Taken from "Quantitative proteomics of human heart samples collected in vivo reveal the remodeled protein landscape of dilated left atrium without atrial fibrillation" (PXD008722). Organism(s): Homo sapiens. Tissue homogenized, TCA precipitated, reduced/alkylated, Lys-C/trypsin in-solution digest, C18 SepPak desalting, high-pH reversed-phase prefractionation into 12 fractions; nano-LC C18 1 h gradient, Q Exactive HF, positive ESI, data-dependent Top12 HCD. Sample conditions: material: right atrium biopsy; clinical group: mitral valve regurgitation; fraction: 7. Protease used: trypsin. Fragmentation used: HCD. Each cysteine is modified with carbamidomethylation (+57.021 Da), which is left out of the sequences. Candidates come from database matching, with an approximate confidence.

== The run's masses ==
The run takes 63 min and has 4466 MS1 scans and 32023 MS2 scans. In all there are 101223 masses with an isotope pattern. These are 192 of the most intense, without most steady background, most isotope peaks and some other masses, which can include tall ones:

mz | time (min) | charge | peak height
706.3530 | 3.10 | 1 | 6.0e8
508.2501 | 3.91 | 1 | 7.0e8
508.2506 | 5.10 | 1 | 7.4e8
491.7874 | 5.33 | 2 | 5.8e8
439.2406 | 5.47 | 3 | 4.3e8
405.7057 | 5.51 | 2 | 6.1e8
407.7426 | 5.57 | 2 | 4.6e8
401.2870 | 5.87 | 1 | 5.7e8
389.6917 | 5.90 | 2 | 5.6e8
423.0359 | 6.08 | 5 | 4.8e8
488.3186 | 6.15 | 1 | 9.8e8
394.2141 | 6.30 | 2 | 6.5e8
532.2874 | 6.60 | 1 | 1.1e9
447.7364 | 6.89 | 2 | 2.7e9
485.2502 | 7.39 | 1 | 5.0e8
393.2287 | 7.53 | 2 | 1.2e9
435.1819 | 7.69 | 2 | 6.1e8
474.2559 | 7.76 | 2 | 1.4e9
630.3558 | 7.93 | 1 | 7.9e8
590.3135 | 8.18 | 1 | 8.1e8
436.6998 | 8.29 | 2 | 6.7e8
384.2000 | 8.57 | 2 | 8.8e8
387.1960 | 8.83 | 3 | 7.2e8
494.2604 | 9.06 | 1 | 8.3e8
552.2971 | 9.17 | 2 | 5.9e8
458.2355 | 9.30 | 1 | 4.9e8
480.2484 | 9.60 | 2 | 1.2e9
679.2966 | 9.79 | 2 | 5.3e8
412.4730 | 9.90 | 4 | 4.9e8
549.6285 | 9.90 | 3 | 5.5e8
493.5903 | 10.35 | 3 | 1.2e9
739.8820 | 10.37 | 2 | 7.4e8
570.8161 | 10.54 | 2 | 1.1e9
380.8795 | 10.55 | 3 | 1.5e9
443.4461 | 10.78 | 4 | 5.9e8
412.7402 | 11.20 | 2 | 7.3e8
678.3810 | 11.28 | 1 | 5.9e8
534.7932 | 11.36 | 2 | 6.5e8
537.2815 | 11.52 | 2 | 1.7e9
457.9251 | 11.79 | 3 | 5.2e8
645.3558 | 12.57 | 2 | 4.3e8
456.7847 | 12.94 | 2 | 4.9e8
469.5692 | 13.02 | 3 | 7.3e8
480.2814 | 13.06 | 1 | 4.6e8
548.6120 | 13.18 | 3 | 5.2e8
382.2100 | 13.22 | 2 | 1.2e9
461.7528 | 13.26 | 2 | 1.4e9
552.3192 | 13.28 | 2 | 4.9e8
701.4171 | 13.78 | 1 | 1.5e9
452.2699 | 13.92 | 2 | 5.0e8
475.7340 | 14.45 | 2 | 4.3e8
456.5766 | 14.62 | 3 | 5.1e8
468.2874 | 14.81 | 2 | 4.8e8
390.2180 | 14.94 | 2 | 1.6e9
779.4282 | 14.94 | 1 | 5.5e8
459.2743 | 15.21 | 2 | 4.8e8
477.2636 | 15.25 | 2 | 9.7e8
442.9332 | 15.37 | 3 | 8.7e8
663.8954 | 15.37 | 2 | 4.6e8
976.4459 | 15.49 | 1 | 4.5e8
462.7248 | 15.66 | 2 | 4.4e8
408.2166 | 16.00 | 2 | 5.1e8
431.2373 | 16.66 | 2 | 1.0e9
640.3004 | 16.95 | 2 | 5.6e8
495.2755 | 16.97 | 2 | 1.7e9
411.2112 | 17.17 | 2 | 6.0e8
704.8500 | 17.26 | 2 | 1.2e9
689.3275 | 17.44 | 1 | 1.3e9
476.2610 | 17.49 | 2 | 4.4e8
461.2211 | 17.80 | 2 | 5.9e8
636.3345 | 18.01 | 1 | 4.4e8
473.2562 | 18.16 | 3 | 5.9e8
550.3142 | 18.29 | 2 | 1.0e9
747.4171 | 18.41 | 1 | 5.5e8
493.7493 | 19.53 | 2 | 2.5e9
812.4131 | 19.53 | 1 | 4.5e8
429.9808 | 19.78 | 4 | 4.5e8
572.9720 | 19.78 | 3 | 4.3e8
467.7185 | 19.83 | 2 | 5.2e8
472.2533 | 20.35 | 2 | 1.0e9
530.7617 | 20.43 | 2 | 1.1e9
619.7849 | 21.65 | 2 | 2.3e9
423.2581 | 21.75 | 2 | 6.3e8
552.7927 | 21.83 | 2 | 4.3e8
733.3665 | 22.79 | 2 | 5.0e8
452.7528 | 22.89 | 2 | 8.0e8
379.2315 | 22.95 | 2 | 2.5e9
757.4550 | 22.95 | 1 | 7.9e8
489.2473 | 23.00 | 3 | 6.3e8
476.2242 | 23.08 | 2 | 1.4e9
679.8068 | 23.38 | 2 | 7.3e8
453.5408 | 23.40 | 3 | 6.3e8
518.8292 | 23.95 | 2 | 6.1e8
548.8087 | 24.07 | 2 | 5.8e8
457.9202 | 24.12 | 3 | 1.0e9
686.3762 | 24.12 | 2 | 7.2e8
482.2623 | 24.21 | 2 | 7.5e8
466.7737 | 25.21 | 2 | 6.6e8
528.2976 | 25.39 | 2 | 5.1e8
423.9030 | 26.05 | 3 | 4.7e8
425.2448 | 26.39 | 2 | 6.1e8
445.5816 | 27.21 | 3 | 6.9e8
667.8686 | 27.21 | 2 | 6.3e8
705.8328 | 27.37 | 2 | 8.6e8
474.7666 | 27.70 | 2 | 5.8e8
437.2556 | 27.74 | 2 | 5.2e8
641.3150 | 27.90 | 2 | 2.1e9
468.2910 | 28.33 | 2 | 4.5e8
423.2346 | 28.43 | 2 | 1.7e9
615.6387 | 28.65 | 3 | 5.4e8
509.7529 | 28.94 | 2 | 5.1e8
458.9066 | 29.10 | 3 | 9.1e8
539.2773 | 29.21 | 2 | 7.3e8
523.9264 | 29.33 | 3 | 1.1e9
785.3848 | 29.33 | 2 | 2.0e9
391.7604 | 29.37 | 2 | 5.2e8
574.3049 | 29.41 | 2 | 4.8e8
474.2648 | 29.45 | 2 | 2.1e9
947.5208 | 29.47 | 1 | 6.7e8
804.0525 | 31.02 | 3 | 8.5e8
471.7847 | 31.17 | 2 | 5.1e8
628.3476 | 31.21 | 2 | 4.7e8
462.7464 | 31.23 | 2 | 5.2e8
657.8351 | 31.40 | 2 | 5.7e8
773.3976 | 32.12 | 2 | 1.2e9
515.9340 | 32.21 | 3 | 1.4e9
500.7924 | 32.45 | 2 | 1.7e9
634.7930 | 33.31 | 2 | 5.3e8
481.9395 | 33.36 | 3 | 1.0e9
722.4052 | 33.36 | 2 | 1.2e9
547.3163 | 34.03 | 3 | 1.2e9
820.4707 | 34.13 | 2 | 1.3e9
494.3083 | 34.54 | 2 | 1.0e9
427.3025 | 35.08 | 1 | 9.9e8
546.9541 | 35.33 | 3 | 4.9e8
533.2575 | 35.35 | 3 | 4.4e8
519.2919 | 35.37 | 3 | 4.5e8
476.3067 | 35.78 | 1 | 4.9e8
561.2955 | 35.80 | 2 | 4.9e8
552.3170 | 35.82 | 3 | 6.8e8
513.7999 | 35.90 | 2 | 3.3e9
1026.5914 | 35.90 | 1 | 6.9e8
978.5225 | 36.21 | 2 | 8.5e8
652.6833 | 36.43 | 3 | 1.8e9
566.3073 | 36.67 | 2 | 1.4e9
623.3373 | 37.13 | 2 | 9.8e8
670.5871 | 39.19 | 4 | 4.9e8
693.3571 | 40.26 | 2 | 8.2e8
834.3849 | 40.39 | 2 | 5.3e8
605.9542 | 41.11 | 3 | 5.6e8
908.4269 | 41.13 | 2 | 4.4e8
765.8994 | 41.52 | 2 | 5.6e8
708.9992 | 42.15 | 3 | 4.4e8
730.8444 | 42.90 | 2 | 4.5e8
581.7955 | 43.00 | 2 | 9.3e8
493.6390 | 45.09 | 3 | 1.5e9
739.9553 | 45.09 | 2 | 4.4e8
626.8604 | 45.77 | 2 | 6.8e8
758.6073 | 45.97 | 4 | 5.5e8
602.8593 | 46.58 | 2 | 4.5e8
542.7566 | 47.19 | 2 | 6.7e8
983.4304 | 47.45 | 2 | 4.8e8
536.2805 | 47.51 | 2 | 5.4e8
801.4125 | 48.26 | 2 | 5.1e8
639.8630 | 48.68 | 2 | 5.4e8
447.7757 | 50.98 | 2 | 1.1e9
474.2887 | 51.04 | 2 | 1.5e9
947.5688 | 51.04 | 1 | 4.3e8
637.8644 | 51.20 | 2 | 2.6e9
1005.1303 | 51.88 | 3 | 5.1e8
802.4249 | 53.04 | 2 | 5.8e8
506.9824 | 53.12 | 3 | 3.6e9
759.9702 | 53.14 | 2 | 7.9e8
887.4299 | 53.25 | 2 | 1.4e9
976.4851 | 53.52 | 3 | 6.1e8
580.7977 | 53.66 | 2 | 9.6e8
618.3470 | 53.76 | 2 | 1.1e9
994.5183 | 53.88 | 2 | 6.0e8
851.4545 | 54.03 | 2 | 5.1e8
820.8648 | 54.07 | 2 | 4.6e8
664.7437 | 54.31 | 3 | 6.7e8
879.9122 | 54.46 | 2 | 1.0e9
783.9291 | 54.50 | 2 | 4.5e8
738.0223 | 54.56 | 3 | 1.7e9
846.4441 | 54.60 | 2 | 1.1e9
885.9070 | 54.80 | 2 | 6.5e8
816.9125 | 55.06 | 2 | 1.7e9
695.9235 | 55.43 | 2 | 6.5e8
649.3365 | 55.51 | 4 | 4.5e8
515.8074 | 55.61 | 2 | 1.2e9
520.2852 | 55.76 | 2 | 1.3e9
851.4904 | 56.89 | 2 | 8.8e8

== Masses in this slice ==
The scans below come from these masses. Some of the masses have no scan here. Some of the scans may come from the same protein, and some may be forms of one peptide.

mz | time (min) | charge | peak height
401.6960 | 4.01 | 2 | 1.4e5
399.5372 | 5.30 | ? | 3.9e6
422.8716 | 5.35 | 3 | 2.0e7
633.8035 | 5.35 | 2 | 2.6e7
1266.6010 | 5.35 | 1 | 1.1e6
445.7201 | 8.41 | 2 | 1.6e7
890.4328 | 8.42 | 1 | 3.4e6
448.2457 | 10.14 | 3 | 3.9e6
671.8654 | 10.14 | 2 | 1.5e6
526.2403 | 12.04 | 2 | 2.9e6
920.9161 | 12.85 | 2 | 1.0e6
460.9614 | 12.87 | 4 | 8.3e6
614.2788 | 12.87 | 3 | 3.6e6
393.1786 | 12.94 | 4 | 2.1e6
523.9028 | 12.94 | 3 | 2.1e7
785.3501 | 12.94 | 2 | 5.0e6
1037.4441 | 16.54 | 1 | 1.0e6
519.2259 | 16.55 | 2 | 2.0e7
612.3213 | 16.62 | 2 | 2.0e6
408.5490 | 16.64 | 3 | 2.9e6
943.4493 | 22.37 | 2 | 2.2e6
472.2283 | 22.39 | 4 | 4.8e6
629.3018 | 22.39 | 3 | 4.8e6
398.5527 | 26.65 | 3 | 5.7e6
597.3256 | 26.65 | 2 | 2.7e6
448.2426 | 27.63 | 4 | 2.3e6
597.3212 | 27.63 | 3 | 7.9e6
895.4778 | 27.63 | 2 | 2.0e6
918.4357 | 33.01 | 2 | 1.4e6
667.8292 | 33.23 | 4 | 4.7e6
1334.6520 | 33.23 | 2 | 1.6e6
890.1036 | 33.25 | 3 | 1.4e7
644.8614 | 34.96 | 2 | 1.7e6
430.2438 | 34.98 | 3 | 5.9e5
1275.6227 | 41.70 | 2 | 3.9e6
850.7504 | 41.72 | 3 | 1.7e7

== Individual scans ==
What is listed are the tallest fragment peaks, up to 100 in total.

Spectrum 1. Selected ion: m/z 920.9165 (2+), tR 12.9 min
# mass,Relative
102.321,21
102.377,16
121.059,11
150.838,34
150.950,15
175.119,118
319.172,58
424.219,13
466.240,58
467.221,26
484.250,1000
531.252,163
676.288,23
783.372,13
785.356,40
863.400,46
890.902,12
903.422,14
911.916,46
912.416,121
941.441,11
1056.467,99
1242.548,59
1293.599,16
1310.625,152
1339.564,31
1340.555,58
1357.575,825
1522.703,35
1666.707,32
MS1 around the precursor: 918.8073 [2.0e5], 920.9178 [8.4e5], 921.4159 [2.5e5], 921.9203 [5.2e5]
Marked peaks: y1 = 175.12, y4 = 484.25, y6 = 785.36, y14^2 = 863.40, b6 = 676.29, b8 = 941.44, b9 = 1056.47, b10 = 1242.55, b11 = 1357.58, b14 = 1666.71, y4-H2O = 466.24, y4-NH3 = 467.22, b11-H2O = 1339.56, b11-NH3 = 1340.56
Match: DRSSTEKHDWDPPDR
Match confidence: very strong
Protein: Sorbin and SH3 domain-containing protein 2 (SORBS2, O94875)

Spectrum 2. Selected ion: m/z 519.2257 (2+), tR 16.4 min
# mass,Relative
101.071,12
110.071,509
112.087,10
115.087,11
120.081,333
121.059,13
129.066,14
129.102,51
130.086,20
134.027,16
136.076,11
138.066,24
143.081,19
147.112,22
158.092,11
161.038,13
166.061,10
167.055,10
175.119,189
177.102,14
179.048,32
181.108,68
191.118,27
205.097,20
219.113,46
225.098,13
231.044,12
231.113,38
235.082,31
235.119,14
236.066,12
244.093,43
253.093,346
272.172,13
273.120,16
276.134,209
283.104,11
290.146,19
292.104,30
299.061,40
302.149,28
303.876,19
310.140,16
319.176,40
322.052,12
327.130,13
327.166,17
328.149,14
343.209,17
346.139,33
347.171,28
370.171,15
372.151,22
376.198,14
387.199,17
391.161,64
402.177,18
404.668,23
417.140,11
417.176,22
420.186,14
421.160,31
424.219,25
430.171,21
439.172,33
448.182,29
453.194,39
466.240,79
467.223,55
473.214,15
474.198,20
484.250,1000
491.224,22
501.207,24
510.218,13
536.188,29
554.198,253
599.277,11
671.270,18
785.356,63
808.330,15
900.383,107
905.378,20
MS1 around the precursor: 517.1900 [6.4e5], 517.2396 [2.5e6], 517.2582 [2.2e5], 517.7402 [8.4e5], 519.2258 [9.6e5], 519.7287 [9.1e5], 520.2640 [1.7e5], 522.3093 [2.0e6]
Relative to scan 1, this peptide measures about 803.38 Da lighter. Shared peaks include scan 1's y1, y4 and y6. Moved by the same mass: scan 1's b9 to 253.09 (b2 here), b10 to 439.17 (b3 here), b11 to 554.20 (b4 here).
Marked peaks: y1 = 175.12, y2 = 290.15, y3 = 387.20, y4 = 484.25, y5 = 599.28, y6 = 785.36, y7 = 900.38, b2 = 253.09, b3 = 439.17, b4 = 554.20, y1-NH3 = 158.09, y2-NH3 = 273.12, y3-NH3 = 370.17, y4-H2O = 466.24, y4-NH3 = 467.22, b2-H2O = 235.08, b3-H2O = 421.16, b4-H2O = 536.19, a2 = 225.10, precursor-H2O^2 = 510.22, int. DPP = 310.14, int. DWD = 417.14, imm(H) = 110.07, imm(R-NH3) = 112.09
Match: HDWDPPDR
Match confidence: very strong
Protein: Sorbin and SH3 domain-containing protein 2 (SORBS2, O94875)

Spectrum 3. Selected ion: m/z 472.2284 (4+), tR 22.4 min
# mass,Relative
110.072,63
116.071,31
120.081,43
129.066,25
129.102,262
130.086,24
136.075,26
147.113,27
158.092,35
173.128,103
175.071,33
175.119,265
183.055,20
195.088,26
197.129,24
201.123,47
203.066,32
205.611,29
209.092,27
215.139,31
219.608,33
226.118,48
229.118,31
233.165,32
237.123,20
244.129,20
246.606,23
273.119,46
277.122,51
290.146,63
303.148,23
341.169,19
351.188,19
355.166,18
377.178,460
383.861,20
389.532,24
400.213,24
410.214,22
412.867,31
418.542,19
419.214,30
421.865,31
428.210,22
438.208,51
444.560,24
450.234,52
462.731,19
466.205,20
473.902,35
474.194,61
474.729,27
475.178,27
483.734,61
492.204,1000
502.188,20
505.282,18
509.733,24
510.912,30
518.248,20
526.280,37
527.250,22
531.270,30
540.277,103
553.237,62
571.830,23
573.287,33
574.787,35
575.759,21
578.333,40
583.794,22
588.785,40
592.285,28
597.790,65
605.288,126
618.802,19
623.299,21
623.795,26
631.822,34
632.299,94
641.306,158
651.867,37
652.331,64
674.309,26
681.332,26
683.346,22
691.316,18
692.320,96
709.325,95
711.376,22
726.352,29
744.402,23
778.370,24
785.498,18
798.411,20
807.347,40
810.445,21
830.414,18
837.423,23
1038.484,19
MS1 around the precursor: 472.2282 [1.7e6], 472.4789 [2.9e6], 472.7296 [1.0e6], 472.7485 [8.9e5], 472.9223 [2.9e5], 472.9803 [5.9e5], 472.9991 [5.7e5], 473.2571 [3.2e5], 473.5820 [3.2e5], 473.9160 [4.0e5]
Marked peaks: y1 = 175.12, y2 = 290.15, y3 = 377.18, y4 = 492.20, y4^2 = 246.61, y5 = 605.29, y5^2 = 303.15, y6 = 692.32, y7 = 807.35, b2 = 244.13, b4 = 438.21, b4^2 = 219.61, b5 = 553.24, b5^2 = 277.12, b7 = 709.33, b7^2 = 355.17, b8 = 837.42, b8^2 = 419.21, b9^2 = 483.73, b10^2 = 540.28, b11^2 = 597.79, b12^2 = 641.31, y1-NH3 = 158.09, y2-NH3 = 273.12, y4-H2O = 474.19, y4-NH3 = 475.18, y6-H2O = 674.31, b2-H2O = 226.12, b7-H2O = 691.32, b9-H2O^2 = 474.73, b10-H2O^2 = 531.27, b11-H2O^2 = 588.79, b12-H2O^2 = 632.30, a4 = 410.21, a7 = 681.33, int. SL-CO = 173.13, int. DS-CO = 175.07, int. GH = 195.09, int. SL = 201.12, int. DS = 203.07, int. LD = 229.12, imm(H) = 110.07
Match: DKGHDGVKELDSLN[+0.9840]SDR
Match confidence: strong
Protein: D-beta-hydroxybutyrate dehydrogenase, mitochondrial (BDH1, Q02338)

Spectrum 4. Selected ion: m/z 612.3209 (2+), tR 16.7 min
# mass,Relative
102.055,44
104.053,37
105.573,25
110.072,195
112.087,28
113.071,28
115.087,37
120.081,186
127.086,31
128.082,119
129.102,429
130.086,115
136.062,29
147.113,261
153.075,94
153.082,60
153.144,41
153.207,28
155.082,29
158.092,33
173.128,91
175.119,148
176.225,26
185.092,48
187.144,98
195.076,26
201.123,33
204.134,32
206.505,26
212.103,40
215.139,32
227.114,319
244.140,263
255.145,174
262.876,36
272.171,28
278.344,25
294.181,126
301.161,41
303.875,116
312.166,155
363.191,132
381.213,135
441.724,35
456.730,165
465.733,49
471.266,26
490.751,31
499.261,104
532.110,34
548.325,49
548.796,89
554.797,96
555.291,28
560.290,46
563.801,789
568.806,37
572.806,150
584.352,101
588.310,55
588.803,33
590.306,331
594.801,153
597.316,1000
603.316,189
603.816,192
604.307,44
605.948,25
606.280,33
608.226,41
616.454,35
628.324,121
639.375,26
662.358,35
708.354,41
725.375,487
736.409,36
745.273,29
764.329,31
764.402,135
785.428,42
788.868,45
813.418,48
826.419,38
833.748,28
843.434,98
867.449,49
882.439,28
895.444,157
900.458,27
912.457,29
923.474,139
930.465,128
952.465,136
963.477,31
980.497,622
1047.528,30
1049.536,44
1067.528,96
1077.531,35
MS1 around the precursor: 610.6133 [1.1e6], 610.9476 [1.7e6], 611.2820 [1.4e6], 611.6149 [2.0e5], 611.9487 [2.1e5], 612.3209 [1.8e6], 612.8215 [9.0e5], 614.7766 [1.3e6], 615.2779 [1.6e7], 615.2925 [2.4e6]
Marked peaks: y1 = 175.12, y2 = 272.17, y6 = 628.32, y7 = 725.38, y7^2 = 363.19, y8 = 826.42, y9 = 923.47, y10 = 980.50, y10^2 = 490.75, y11^2 = 568.81, b2 = 244.14, b3 = 301.16, b5 = 499.26, b8 = 764.40, b9 = 895.44, b10 = 952.47, y1-NH3 = 158.09, y2-NH3 = 255.15, y3-NH3 = 312.17, y7-NH3 = 708.35, y10-NH3 = 963.48, y11-NH3^2 = 560.29, b2-NH3 = 227.11, a5 = 471.27, a8 = 736.41, a9 = 867.45, precursor-H2O^2 = 603.32, imm(M) = 104.05, imm(R-NH3) = 112.09, precursor-H2O^2 isotope = 603.82
Match: SRGPTPPAMGPR
Match confidence: very strong
Protein: MAP7 domain-containing protein 1 (MAP7D1, Q3KQU3)

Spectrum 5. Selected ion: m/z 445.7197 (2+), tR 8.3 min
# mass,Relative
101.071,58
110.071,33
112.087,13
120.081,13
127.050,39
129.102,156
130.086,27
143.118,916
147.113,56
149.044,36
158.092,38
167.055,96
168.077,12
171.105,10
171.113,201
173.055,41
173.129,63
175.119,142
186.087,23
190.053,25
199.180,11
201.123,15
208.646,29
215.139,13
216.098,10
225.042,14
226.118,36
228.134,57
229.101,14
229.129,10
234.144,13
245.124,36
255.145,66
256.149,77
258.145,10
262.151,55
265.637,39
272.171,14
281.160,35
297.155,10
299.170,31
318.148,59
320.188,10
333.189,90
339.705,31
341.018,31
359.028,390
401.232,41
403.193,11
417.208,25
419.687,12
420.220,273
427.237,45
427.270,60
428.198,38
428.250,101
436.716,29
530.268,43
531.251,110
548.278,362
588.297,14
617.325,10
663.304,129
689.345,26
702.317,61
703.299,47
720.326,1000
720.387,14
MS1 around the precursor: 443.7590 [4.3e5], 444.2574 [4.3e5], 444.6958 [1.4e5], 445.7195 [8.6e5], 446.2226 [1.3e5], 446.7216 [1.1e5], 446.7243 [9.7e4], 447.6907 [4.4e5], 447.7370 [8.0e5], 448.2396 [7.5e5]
Marked peaks: y1 = 175.12, y2 = 262.15, y3 = 333.19, y4 = 420.22, y5 = 548.28, y6 = 663.30, y7 = 720.33, y8^2 = 417.21, b2 = 171.11, b3 = 228.13, y1-NH3 = 158.09, y2-NH3 = 245.12, y4-NH3 = 403.19, y5-H2O = 530.27, y5-NH3 = 531.25, y5-H2O^2 = 265.64, y7-H2O = 702.32, y7-NH3 = 703.30, a2 = 143.12, precursor-H2O^2 = 436.72, int. GD = 173.06, int. QS = 216.10, imm(Q) = 101.07, imm(R-NH3) = 112.09
Match: GLGDQSASR
Match confidence: very strong
Protein: Sorbin and SH3 domain-containing protein 2 (SORBS2, O94875)

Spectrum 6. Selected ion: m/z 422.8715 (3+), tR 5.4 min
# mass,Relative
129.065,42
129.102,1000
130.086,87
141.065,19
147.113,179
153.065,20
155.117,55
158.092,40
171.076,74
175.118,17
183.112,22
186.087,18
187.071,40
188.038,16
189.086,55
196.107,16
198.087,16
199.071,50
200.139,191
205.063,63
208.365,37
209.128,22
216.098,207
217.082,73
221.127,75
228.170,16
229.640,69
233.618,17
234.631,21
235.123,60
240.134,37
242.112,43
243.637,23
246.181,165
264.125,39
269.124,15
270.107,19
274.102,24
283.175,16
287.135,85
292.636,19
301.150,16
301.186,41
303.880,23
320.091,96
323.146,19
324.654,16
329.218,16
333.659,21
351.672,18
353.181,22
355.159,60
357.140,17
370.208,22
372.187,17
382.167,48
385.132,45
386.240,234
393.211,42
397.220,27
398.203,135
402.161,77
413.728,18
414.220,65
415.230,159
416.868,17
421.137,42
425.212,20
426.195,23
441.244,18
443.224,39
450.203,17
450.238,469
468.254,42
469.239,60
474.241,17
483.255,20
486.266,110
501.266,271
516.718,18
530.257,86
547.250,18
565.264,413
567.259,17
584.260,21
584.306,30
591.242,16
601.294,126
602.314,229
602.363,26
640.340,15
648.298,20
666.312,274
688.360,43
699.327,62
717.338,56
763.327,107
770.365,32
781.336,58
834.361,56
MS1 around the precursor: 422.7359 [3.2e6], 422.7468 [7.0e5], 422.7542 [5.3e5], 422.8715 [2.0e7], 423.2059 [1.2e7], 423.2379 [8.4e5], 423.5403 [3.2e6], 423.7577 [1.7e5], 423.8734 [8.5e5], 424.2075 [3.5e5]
Marked peaks: y1 = 147.11, y2 = 246.18, y4 = 450.24, y5 = 565.26, y6 = 666.31, y6^2 = 333.66, y7 = 781.34, b2 = 200.14, b3 = 301.19, b4 = 415.23, b5 = 486.27, b5^2 = 243.64, b6 = 601.29, b6^2 = 301.15, b7^2 = 351.67, y1-H2O = 129.10, y1-NH3 = 130.09, y2-H2O = 228.17, y3-CH4SO = 329.22, y4-CH4SO = 386.24, y5-CH4SO = 501.27, y5-H2O = 547.25, y6-CH4SO = 602.31, y6-H2O = 648.30, y6-H2O^2 = 324.65, y7-CH4SO = 717.34, y7-H2O = 763.33, y7-H2O^2 = 382.17, y8-H2O = 834.36, b2-NH3 = 183.11, b3-H2O = 283.18, b4-H2O = 397.22, b4-NH3 = 398.20, b5-H2O = 468.25, b5-NH3 = 469.24, b5-H2O^2 = 234.63, b5-NH3^2 = 235.12, b6-NH3 = 584.26, b6-NH3^2 = 292.64, precursor-H2O^3 = 416.87, int. NA-CO = 158.09, int. NA = 186.09, int. AD = 187.07, int. DT-CO = 189.09, int. TN-H2O = 198.09, int. DT-H2O = 199.07, int. GM[+15.9949] = 205.06, int. TN = 216.10, int. DT = 217.08, int. TNA-H2O = 269.12, int. TDG = 274.10, int. TNA = 287.14, int. DGM[+15.9949] = 320.09, int. TNAD = 402.16, int. TDGM[+15.9949] = 421.14
Match: AKTNADTDGM[+15.9949]VK
Match confidence: very strong
Protein: Dihydrolipoyl dehydrogenase, mitochondrial (DLD, P09622)

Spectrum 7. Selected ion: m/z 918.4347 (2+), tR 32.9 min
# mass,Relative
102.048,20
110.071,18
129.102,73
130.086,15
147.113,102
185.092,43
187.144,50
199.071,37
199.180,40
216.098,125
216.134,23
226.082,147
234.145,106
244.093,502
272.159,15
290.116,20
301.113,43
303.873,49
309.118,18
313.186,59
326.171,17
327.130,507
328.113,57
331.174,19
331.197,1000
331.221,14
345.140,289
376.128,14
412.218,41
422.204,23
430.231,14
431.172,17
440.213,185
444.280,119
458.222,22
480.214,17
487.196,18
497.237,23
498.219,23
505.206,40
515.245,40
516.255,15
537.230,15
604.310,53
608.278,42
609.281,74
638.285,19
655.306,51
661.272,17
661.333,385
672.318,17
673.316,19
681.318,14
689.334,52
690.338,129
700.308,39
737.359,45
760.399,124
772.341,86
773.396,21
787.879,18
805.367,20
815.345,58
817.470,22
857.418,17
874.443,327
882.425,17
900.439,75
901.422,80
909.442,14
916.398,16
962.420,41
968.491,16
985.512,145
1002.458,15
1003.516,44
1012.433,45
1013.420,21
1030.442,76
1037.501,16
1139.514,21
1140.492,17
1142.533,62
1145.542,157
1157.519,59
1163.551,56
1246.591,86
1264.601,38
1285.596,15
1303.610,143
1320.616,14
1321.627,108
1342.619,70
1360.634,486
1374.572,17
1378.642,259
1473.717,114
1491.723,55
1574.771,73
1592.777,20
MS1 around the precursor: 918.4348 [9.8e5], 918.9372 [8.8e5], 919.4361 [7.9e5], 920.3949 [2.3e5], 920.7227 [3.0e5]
Marked peaks: no assignments
Match: no confident match

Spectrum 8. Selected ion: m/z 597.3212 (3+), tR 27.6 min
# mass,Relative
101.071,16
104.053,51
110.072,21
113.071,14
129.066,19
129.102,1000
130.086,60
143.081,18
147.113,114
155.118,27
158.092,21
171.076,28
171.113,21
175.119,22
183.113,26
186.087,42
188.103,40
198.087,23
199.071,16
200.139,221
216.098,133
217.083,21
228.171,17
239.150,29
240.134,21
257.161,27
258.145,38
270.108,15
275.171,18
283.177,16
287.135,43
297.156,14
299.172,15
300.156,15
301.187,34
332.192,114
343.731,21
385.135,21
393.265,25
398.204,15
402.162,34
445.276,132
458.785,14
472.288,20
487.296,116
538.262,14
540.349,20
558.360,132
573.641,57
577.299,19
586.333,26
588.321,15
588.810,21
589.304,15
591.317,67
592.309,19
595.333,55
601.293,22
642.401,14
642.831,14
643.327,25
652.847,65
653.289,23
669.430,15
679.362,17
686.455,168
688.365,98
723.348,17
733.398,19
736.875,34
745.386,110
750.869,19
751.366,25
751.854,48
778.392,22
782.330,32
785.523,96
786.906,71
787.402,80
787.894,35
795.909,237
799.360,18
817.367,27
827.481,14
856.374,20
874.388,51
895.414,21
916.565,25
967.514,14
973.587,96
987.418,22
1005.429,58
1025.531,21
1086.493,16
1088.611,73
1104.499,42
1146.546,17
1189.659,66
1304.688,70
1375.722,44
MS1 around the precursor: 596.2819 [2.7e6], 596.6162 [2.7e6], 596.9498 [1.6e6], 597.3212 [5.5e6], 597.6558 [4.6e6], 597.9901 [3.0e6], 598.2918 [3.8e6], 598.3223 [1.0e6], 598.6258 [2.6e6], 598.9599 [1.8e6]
Against scan 6, the neutral mass is about 523.35 Da heavier. Recurring here: scan 6's b2, b3, b6 and y1. Shifted by that mass, divided by the ion's charge: scan 6's y4 to 973.59 (y9 here), y5 to 1088.61 (y10 here), y6 to 1189.66 (y11 here), y6^2 to 595.33 (y11^2 here), y7 to 1304.69 (y12 here).
Marked peaks: y1 = 147.11, y2 = 275.17, y3 = 332.19, y4 = 445.28, y5 = 558.36, y6 = 686.46, y6^2 = 343.73, y7 = 785.52, y7^2 = 393.27, y8 = 916.57, y8^2 = 458.79, y9 = 973.59, y9^2 = 487.30, y10 = 1088.61, y11 = 1189.66, y11^2 = 595.33, y12 = 1304.69, y12^2 = 652.85, y13 = 1375.72, y13^2 = 688.37, y14^2 = 745.39, y15^2 = 795.91, y16^3 = 573.64, b2 = 200.14, b3 = 301.19, b6 = 601.29, b8 = 817.37, b9 = 874.39, b10 = 1005.43, b11 = 1104.50, y1-H2O = 129.10, y1-NH3 = 130.09, y2-H2O = 257.16, y2-NH3 = 258.15, y6-NH3 = 669.43, y11-H2O^2 = 586.33, y13-H2O^2 = 679.36, y14-NH3^2 = 736.88, y15-H2O^2 = 786.91, y15-NH3^2 = 787.40, b2-NH3 = 183.11, b3-H2O = 283.18, b4-NH3 = 398.20, b8-H2O = 799.36, b9-H2O = 856.37, b10-H2O = 987.42, b11-H2O = 1086.49, precursor-H2O^3 = 591.32, int. NA-CO = 158.09, int. LG = 171.11, int. NA = 186.09, int. TN-CO = 188.10, int. TN-H2O = 198.09, int. DT-H2O = 199.07, int. TN = 216.10, int. DT = 217.08, int. VK = 228.17, int. TNA = 287.14, int. LGQ = 299.17, int. TNAD = 402.16, imm(Q) = 101.07, imm(M) = 104.05
Match: AKTNADTDGMVKILGQK
Match confidence: very strong
Protein: Dihydrolipoyl dehydrogenase, mitochondrial (DLD, P09622)

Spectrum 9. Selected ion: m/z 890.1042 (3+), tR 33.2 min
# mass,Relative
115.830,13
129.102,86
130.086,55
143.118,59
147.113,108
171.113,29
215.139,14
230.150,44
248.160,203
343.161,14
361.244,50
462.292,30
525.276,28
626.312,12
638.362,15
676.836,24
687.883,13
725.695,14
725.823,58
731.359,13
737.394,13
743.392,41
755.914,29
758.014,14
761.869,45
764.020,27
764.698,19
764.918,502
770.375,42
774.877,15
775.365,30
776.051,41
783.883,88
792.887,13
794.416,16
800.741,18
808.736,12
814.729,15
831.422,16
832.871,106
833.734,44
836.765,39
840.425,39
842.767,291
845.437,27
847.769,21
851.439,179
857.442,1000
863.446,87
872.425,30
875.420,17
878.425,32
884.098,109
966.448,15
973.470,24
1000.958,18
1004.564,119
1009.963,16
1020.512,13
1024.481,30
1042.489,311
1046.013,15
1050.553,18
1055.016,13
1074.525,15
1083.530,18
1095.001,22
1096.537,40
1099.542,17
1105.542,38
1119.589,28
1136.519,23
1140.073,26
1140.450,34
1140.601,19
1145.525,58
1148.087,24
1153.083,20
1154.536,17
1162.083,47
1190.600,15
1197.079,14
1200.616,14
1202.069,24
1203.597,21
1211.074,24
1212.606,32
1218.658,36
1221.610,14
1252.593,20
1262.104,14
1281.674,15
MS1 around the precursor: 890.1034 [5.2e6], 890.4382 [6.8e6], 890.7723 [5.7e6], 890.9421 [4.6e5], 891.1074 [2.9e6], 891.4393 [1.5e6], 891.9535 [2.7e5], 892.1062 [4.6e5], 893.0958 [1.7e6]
Marked peaks: y1 = 147.11, y2 = 248.16, y3 = 361.24, y4 = 462.29, y8 = 794.42, y10 = 1004.56, y11 = 1119.59, y12 = 1218.66, y13^2 = 687.88, y15^2 = 764.92, y19^2 = 1020.51, y21^2 = 1099.54, b2 = 171.11, b4 = 343.16, b9 = 872.43, b10 = 973.47, b14^2 = 725.82, b15^2 = 775.37, b16^2 = 832.87, b19^2 = 966.45, b20^2 = 1009.96, b23^2 = 1154.54, b24^2 = 1211.07, y1-H2O = 129.10, y1-NH3 = 130.09, y2-H2O = 230.15, y15-H2O^2 = 755.91, y21-H3PO4^2 = 1050.55, y24-H3PO4^2 = 1200.62, b11-H3PO4 = 1042.49, b14-H3PO4^2 = 676.84, b16-H3PO4^2 = 783.88, b17-H3PO4^2 = 840.43, b20-H2O^2 = 1000.96, b22-H3PO4^2 = 1055.02, b22-H2O^2 = 1095.00, b23-H3PO4^2 = 1105.54, b23-H2O^2 = 1145.53, b24-H3PO4^2 = 1162.08, b24-H2O^2 = 1202.07, b25-H3PO4^2 = 1212.61, b25-H2O^2 = 1252.59, a2 = 143.12, precursor-H3PO4^3 = 857.44, precursor-H2O^3 = 884.10, int. TL = 215.14, int. PGRVD = 525.28, int. PGRVDL = 638.36
Match: GLGDQSASRTS[+79.9663]PGRVDLPGSSTTLTK
Match confidence: very strong
Protein: Sorbin and SH3 domain-containing protein 2 (SORBS2, O94875)

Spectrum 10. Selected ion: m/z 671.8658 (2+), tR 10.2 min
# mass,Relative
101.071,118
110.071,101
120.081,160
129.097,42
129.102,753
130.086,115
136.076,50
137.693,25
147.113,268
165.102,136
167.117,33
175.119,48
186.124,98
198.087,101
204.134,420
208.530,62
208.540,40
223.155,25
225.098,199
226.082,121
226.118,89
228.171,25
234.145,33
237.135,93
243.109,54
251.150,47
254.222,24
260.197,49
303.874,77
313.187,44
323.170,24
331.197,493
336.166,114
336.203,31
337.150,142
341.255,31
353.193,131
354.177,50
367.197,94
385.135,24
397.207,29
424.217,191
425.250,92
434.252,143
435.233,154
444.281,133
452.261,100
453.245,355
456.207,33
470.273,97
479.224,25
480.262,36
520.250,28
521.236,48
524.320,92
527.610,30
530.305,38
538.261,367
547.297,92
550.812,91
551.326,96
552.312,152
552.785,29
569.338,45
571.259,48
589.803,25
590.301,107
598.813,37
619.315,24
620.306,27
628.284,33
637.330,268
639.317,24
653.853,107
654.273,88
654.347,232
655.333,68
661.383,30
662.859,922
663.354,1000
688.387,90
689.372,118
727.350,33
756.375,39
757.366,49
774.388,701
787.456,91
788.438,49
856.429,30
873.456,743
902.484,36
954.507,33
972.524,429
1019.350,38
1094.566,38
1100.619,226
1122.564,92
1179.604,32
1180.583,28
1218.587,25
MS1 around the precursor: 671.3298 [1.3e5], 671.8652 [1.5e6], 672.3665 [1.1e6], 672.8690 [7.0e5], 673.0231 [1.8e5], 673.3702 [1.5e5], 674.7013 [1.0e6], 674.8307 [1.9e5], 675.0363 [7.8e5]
Marked peaks: y1 = 147.11, y2 = 204.13, y3 = 367.20, y4 = 424.22, y5 = 538.26, y6 = 637.33, y7 = 774.39, y8 = 873.46, y9 = 972.52, y10 = 1100.62, y10^2 = 550.81, b2 = 243.11, b4 = 470.27, b5 = 569.34, b11^2 = 598.81, y1-H2O = 129.10, y1-NH3 = 130.09, y2-H2O = 186.12, y5-NH3 = 521.24, y6-NH3 = 620.31, y7-NH3 = 757.37, y8-NH3 = 856.43, b2-H2O = 225.10, b2-NH3 = 226.08, b3-H2O = 353.19, b3-NH3 = 354.18, b4-H2O = 452.26, b4-NH3 = 453.25, b5-H2O = 551.33, b5-NH3 = 552.31, b6-H2O = 688.39, b6-NH3 = 689.37, b7-H2O = 787.46, b7-NH3 = 788.44, b8-NH3 = 902.48, b10-NH3 = 1122.56, b11-H2O^2 = 589.80, b11-NH3^2 = 590.30, a1 = 101.07, precursor-H2O^2 = 662.86, precursor-NH3^2 = 663.35, int. KV = 228.17, int. VH = 237.14, int. VVH = 336.20, imm(H) = 110.07, imm(Y) = 136.08
Match: QNKVVHVNGYGK
Match confidence: very strong
Protein: Dihydrolipoyl dehydrogenase, mitochondrial (DLD, P09622)

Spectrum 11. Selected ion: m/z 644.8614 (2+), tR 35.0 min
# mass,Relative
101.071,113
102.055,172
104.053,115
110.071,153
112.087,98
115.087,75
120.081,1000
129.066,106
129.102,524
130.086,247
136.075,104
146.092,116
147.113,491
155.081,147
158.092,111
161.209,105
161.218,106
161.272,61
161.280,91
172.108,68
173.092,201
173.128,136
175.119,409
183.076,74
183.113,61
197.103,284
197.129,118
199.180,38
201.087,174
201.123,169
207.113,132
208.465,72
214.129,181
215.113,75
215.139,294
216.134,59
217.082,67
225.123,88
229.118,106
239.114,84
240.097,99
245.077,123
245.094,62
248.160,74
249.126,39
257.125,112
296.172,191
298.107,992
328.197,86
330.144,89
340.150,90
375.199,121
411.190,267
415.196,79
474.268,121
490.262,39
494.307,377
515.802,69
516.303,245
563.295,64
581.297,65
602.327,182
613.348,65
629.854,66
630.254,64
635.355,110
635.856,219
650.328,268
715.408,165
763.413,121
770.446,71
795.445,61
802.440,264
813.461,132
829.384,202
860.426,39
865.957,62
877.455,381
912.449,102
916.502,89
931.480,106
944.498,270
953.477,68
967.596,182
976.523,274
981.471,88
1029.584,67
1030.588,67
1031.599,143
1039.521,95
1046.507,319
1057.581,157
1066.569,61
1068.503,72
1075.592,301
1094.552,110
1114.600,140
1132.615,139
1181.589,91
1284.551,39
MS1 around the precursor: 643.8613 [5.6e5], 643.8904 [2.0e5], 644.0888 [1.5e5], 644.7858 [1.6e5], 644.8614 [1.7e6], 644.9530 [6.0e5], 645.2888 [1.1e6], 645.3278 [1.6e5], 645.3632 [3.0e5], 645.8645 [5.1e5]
Marked peaks: y1 = 175.12, y5 = 563.30, y6 = 650.33, y7 = 763.41, y8 = 877.46, y9 = 976.52, y10 = 1075.59, b2 = 214.13, b8 = 813.46, b9 = 944.50, b10 = 1057.58, b11 = 1114.60, y1-NH3 = 158.09, y2-NH3 = 215.11, y3-NH3 = 328.20, y8-NH3 = 860.43, b2-NH3 = 197.10, b3-NH3 = 296.17, b8-H2O = 795.45, a9 = 916.50, a10 = 1029.58, precursor-H2O^2 = 635.86, imm(M) = 104.05, imm(R-NH3) = 112.09, a10 isotope = 1030.59
Match: GRVVNISSMLGR
Match confidence: very strong
Protein: D-beta-hydroxybutyrate dehydrogenase, mitochondrial (BDH1, Q02338)

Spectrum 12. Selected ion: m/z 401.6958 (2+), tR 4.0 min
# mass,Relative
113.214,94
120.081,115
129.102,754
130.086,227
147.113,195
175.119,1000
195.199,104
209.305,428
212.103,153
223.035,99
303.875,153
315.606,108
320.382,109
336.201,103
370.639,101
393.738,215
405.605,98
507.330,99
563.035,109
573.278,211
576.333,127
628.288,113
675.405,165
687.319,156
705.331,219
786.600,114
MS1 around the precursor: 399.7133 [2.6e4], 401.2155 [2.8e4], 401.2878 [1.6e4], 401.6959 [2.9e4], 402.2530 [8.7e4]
Marked peaks: no assignments
Match: no confident match

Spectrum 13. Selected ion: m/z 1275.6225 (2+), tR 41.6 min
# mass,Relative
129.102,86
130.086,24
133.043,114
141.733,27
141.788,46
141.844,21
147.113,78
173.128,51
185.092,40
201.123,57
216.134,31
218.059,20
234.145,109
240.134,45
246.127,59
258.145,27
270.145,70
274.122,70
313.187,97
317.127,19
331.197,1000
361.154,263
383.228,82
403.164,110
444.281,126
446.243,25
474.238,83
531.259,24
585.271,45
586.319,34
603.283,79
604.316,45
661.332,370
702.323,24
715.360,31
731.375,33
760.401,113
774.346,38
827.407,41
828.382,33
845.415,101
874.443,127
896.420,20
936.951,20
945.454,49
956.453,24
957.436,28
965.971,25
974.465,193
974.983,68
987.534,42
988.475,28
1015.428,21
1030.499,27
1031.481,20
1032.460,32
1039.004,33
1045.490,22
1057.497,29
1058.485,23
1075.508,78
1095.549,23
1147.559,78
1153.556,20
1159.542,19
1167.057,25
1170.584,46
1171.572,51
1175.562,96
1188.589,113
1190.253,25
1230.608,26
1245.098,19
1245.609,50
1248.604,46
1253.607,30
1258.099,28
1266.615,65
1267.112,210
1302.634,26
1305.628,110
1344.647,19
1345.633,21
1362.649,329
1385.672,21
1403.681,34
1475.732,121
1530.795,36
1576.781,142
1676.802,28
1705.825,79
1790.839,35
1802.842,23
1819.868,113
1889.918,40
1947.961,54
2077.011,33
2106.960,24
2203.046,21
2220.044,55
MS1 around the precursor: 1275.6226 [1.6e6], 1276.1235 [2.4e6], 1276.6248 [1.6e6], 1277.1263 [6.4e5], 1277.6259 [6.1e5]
Marked peaks: y1 = 147.11, y2 = 234.15, y3 = 331.20, y4 = 444.28, y5 = 604.32, y6 = 661.33, y7 = 760.40, y8 = 874.44, y9 = 987.53, y10 = 1147.56, y11 = 1248.60, y12 = 1305.63, y13 = 1362.65, y14 = 1475.73, y15 = 1576.78, y16 = 1705.83, y17 = 1819.87, y18 = 1947.96, y19 = 2077.01, y19^2 = 1039.00, y20^2 = 1095.55, y21^2 = 1175.56, b2 = 201.12, b3 = 361.15, b4 = 474.24, b5 = 603.28, b6 = 731.38, b7 = 845.42, b8 = 974.47, b9 = 1075.51, b10 = 1188.59, b11 = 1245.61, b12 = 1302.63, b13 = 1403.68, b15 = 1676.80, b16 = 1790.84, b17 = 1889.92, b17^2 = 945.45, b19 = 2106.96, b20 = 2220.04, y1-H2O = 129.10, y1-NH3 = 130.09, y2-H2O = 216.13, y3-H2O = 313.19, y13-H2O = 1344.65, y13-NH3 = 1345.63, y17-NH3 = 1802.84, y18-NH3^2 = 965.97, y19-NH3^2 = 1030.50, y21-NH3^2 = 1167.06, b5-H2O = 585.27, b7-H2O = 827.41, b8-H2O = 956.45, b8-NH3 = 957.44, b9-H2O = 1057.50, b9-NH3 = 1058.49, b10-H2O = 1170.58, b10-NH3 = 1171.57, b13-H2O = 1385.67, b17-NH3^2 = 936.95, a2 = 173.13, a4 = 446.24, precursor-H2O^2 = 1266.62, precursor-NH3^2 = 1267.11, int. PS = 185.09, int. GC = 218.06, int. EK-H2O = 240.13, int. CI-CO = 246.13, int. EK = 258.15, int. CI = 274.12, int. VGC = 317.13, int. CIE = 403.16, int. CIEK = 531.26, imm(C(cam)) = 133.04
Match: TVCIEKNETLGGTCLNVGCIPSK
Match confidence: very strong
Protein: Dihydrolipoyl dehydrogenase, mitochondrial (DLD, P09622)

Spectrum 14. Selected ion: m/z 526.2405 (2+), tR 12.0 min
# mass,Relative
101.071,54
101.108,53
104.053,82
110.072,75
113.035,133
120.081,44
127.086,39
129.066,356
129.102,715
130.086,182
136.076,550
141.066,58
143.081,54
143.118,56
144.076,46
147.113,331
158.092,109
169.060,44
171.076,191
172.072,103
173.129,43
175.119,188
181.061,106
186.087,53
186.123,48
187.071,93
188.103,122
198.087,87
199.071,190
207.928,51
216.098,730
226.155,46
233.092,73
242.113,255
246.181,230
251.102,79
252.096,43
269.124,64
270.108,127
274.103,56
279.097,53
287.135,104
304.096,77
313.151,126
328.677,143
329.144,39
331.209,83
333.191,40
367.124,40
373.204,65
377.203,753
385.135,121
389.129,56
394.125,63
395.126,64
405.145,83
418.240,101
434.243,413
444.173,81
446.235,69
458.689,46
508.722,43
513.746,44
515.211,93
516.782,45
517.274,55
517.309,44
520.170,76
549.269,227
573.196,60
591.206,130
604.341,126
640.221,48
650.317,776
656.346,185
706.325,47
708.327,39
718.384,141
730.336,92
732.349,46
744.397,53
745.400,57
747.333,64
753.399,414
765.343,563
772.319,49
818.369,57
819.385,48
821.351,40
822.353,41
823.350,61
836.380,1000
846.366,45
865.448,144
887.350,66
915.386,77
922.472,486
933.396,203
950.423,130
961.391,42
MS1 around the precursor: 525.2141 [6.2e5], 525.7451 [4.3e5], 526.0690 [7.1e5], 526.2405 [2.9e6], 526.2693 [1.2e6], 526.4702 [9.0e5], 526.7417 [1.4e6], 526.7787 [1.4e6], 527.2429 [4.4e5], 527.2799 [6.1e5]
Marked peaks: y1 = 147.11, y2 = 246.18, y4 = 434.24, y5 = 549.27, y6 = 650.32, y7 = 765.34, y8 = 836.38, y9 = 950.42, b2 = 216.10, b3 = 287.14, y1-H2O = 129.10, y1-NH3 = 130.09, y7-H2O = 747.33, y8-H2O = 818.37, y9-NH3 = 933.40, b2-H2O = 198.09, b2-NH3 = 199.07, b3-H2O = 269.12, b3-NH3 = 270.11, b4-NH3 = 385.14, b9-H2O = 887.35, a2 = 188.10, int. NA-CO = 158.09, int. NA = 186.09, int. AD = 187.07, int. TDG = 274.10, int. DGM = 304.10, int. DTDG = 389.13, int. TDGM = 405.15, imm(K) = 101.11, imm(M) = 104.05
Match: TNADTDGMVK
Match confidence: very strong
Protein: Dihydrolipoyl dehydrogenase, mitochondrial (DLD, P09622)

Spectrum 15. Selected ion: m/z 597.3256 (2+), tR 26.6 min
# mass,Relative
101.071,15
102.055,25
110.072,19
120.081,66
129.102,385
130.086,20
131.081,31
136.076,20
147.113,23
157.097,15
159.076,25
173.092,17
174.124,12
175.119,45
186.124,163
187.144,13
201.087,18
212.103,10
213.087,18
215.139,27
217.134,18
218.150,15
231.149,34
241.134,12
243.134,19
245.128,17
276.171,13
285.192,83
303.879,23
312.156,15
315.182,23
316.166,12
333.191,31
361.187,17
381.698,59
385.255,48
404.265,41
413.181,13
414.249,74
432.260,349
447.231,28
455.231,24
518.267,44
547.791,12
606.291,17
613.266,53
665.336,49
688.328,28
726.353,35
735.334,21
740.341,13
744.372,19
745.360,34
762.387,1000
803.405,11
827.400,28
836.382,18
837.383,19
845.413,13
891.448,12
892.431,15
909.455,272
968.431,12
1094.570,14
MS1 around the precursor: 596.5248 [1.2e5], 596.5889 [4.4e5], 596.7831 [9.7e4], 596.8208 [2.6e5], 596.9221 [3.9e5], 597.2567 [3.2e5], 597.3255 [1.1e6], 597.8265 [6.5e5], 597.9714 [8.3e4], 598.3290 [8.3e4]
Marked peaks: y1 = 175.12, y4 = 447.23, y5 = 518.27, y6 = 665.34, y7 = 762.39, y7^2 = 381.70, y8 = 909.46, y8^2 = 455.23, y10 = 1094.57, y10^2 = 547.79, b2 = 157.10, b3 = 285.19, b4 = 432.26, y7-H2O = 744.37, y7-NH3 = 745.36, y8-H2O = 891.45, y8-NH3 = 892.43, b4-H2O = 414.25, a2 = 129.10, a4 = 404.27, int. GK = 186.12, int. FP-CO = 217.13, int. FP = 245.13, int. KF = 276.17, int. PFA = 316.17, int. GKF = 333.19, imm(F) = 120.08
Match: VGKFPFAANSR
Match confidence: very strong
Protein: Dihydrolipoyl dehydrogenase, mitochondrial (DLD, P09622)

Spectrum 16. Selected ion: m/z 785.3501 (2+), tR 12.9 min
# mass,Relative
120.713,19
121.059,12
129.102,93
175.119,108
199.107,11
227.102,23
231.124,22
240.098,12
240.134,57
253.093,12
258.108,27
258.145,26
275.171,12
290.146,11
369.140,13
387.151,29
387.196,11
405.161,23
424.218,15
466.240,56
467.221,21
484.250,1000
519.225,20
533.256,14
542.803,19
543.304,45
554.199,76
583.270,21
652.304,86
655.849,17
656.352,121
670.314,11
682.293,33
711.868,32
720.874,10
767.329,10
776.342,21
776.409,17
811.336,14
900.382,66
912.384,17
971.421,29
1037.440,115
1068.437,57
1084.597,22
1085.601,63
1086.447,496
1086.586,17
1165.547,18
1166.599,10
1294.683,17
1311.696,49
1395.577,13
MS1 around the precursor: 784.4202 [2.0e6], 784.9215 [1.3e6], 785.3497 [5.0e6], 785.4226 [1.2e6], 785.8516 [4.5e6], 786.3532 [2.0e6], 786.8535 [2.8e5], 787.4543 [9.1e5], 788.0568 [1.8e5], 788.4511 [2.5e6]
Relative to scan 1, the neutral mass is about 271.13 Da lighter. Shared peaks include scan 1's y1 and y4. Shifted by that mass: scan 1's b6 to 405.16 (b4 here), b8 to 670.31 (b6 here), b10 to 971.42 (b8 here), b11 to 1086.45 (b9 here), b14 to 1395.58 (b12 here).
Marked peaks: y1 = 175.12, y2 = 290.15, y3 = 387.20, y4 = 484.25, y7 = 900.38, y8 = 1037.44, y8^2 = 519.23, y9 = 1165.55, y9^2 = 583.27, b4 = 405.16, b5 = 533.26, b6 = 670.31, b8 = 971.42, b9 = 1086.45, b12 = 1395.58, y4-H2O = 466.24, y4-NH3 = 467.22, b3-H2O = 258.11, b4-H2O = 387.15, b6-H2O = 652.30, b7-H2O = 767.33, b9-H2O = 1068.44, precursor-H2O^2 = 776.34, int. EK-H2O = 240.13, int. HD = 253.09, int. EK = 258.15, int. HDWD = 554.20
Match: SSTEKHDWDPPDR
Match confidence: very strong
Protein: Sorbin and SH3 domain-containing protein 2 (SORBS2, O94875)

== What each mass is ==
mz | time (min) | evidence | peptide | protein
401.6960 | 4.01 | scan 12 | not assigned | -
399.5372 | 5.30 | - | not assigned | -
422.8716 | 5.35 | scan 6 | AKTNADTDGM[+15.9949]VK | DLD
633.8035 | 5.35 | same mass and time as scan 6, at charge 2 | AKTNADTDGM[+15.9949]VK | DLD
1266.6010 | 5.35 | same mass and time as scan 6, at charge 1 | AKTNADTDGM[+15.9949]VK | DLD
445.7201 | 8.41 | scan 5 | GLGDQSASR | SORBS2
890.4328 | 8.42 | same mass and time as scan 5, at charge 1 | GLGDQSASR | SORBS2
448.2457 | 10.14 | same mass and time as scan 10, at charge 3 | QNKVVHVNGYGK | DLD
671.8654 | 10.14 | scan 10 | QNKVVHVNGYGK | DLD
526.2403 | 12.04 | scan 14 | TNADTDGMVK | DLD
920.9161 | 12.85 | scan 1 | DRSSTEKHDWDPPDR | SORBS2
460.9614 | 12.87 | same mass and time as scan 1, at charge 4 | DRSSTEKHDWDPPDR | SORBS2
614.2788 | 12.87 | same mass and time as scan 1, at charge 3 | DRSSTEKHDWDPPDR | SORBS2
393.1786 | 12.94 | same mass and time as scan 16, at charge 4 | SSTEKHDWDPPDR | SORBS2
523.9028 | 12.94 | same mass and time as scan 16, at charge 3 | SSTEKHDWDPPDR | SORBS2
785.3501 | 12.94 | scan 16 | SSTEKHDWDPPDR | SORBS2
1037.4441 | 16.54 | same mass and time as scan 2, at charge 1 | HDWDPPDR | SORBS2
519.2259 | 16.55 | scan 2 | HDWDPPDR | SORBS2
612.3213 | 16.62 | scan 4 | SRGPTPPAMGPR | MAP7D1
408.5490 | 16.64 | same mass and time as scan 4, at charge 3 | SRGPTPPAMGPR | MAP7D1
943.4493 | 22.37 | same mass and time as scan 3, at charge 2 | DKGHDGVKELDSLN[+0.9840]SDR | BDH1
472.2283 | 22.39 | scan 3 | DKGHDGVKELDSLN[+0.9840]SDR | BDH1
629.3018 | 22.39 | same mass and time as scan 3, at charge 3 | DKGHDGVKELDSLN[+0.9840]SDR | BDH1
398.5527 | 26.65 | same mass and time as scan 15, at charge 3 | VGKFPFAANSR | DLD
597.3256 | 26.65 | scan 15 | VGKFPFAANSR | DLD
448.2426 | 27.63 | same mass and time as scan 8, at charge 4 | AKTNADTDGMVKILGQK | DLD
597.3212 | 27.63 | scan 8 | AKTNADTDGMVKILGQK | DLD
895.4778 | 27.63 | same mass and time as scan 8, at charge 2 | AKTNADTDGMVKILGQK | DLD
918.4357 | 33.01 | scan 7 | not assigned | -
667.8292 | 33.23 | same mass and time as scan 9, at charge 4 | GLGDQSASRTS[+79.9663]PGRVDLPGSSTTLTK | SORBS2
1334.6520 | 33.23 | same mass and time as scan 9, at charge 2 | GLGDQSASRTS[+79.9663]PGRVDLPGSSTTLTK | SORBS2
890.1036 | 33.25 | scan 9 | GLGDQSASRTS[+79.9663]PGRVDLPGSSTTLTK | SORBS2
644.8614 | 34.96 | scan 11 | GRVVNISSMLGR | BDH1
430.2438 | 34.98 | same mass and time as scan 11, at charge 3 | GRVVNISSMLGR | BDH1
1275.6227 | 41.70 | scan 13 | TVCIEKNETLGGTCLNVGCIPSK | DLD
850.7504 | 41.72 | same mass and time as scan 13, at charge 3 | TVCIEKNETLGGTCLNVGCIPSK | DLD

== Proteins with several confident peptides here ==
- Scans 1, 2, 5, 9 and 16: 5 peptides of Sorbin and SH3 domain-containing protein 2 (SORBS2, O94875). These scans cover residues 184-198 and 268-293 of its 1100 residues.
- Scans 3 and 11: 2 peptides of D-beta-hydroxybutyrate dehydrogenase, mitochondrial (BDH1, Q02338). These scans cover residues 90-106 and 188-199 of its 343 residues.
- Scans 6, 8, 10, 13, 14 and 15: 6 peptides of Dihydrolipoyl dehydrogenase, mitochondrial (DLD, P09622). These scans cover residues 67-89, 144-155 and 418-445 of its 509 residues.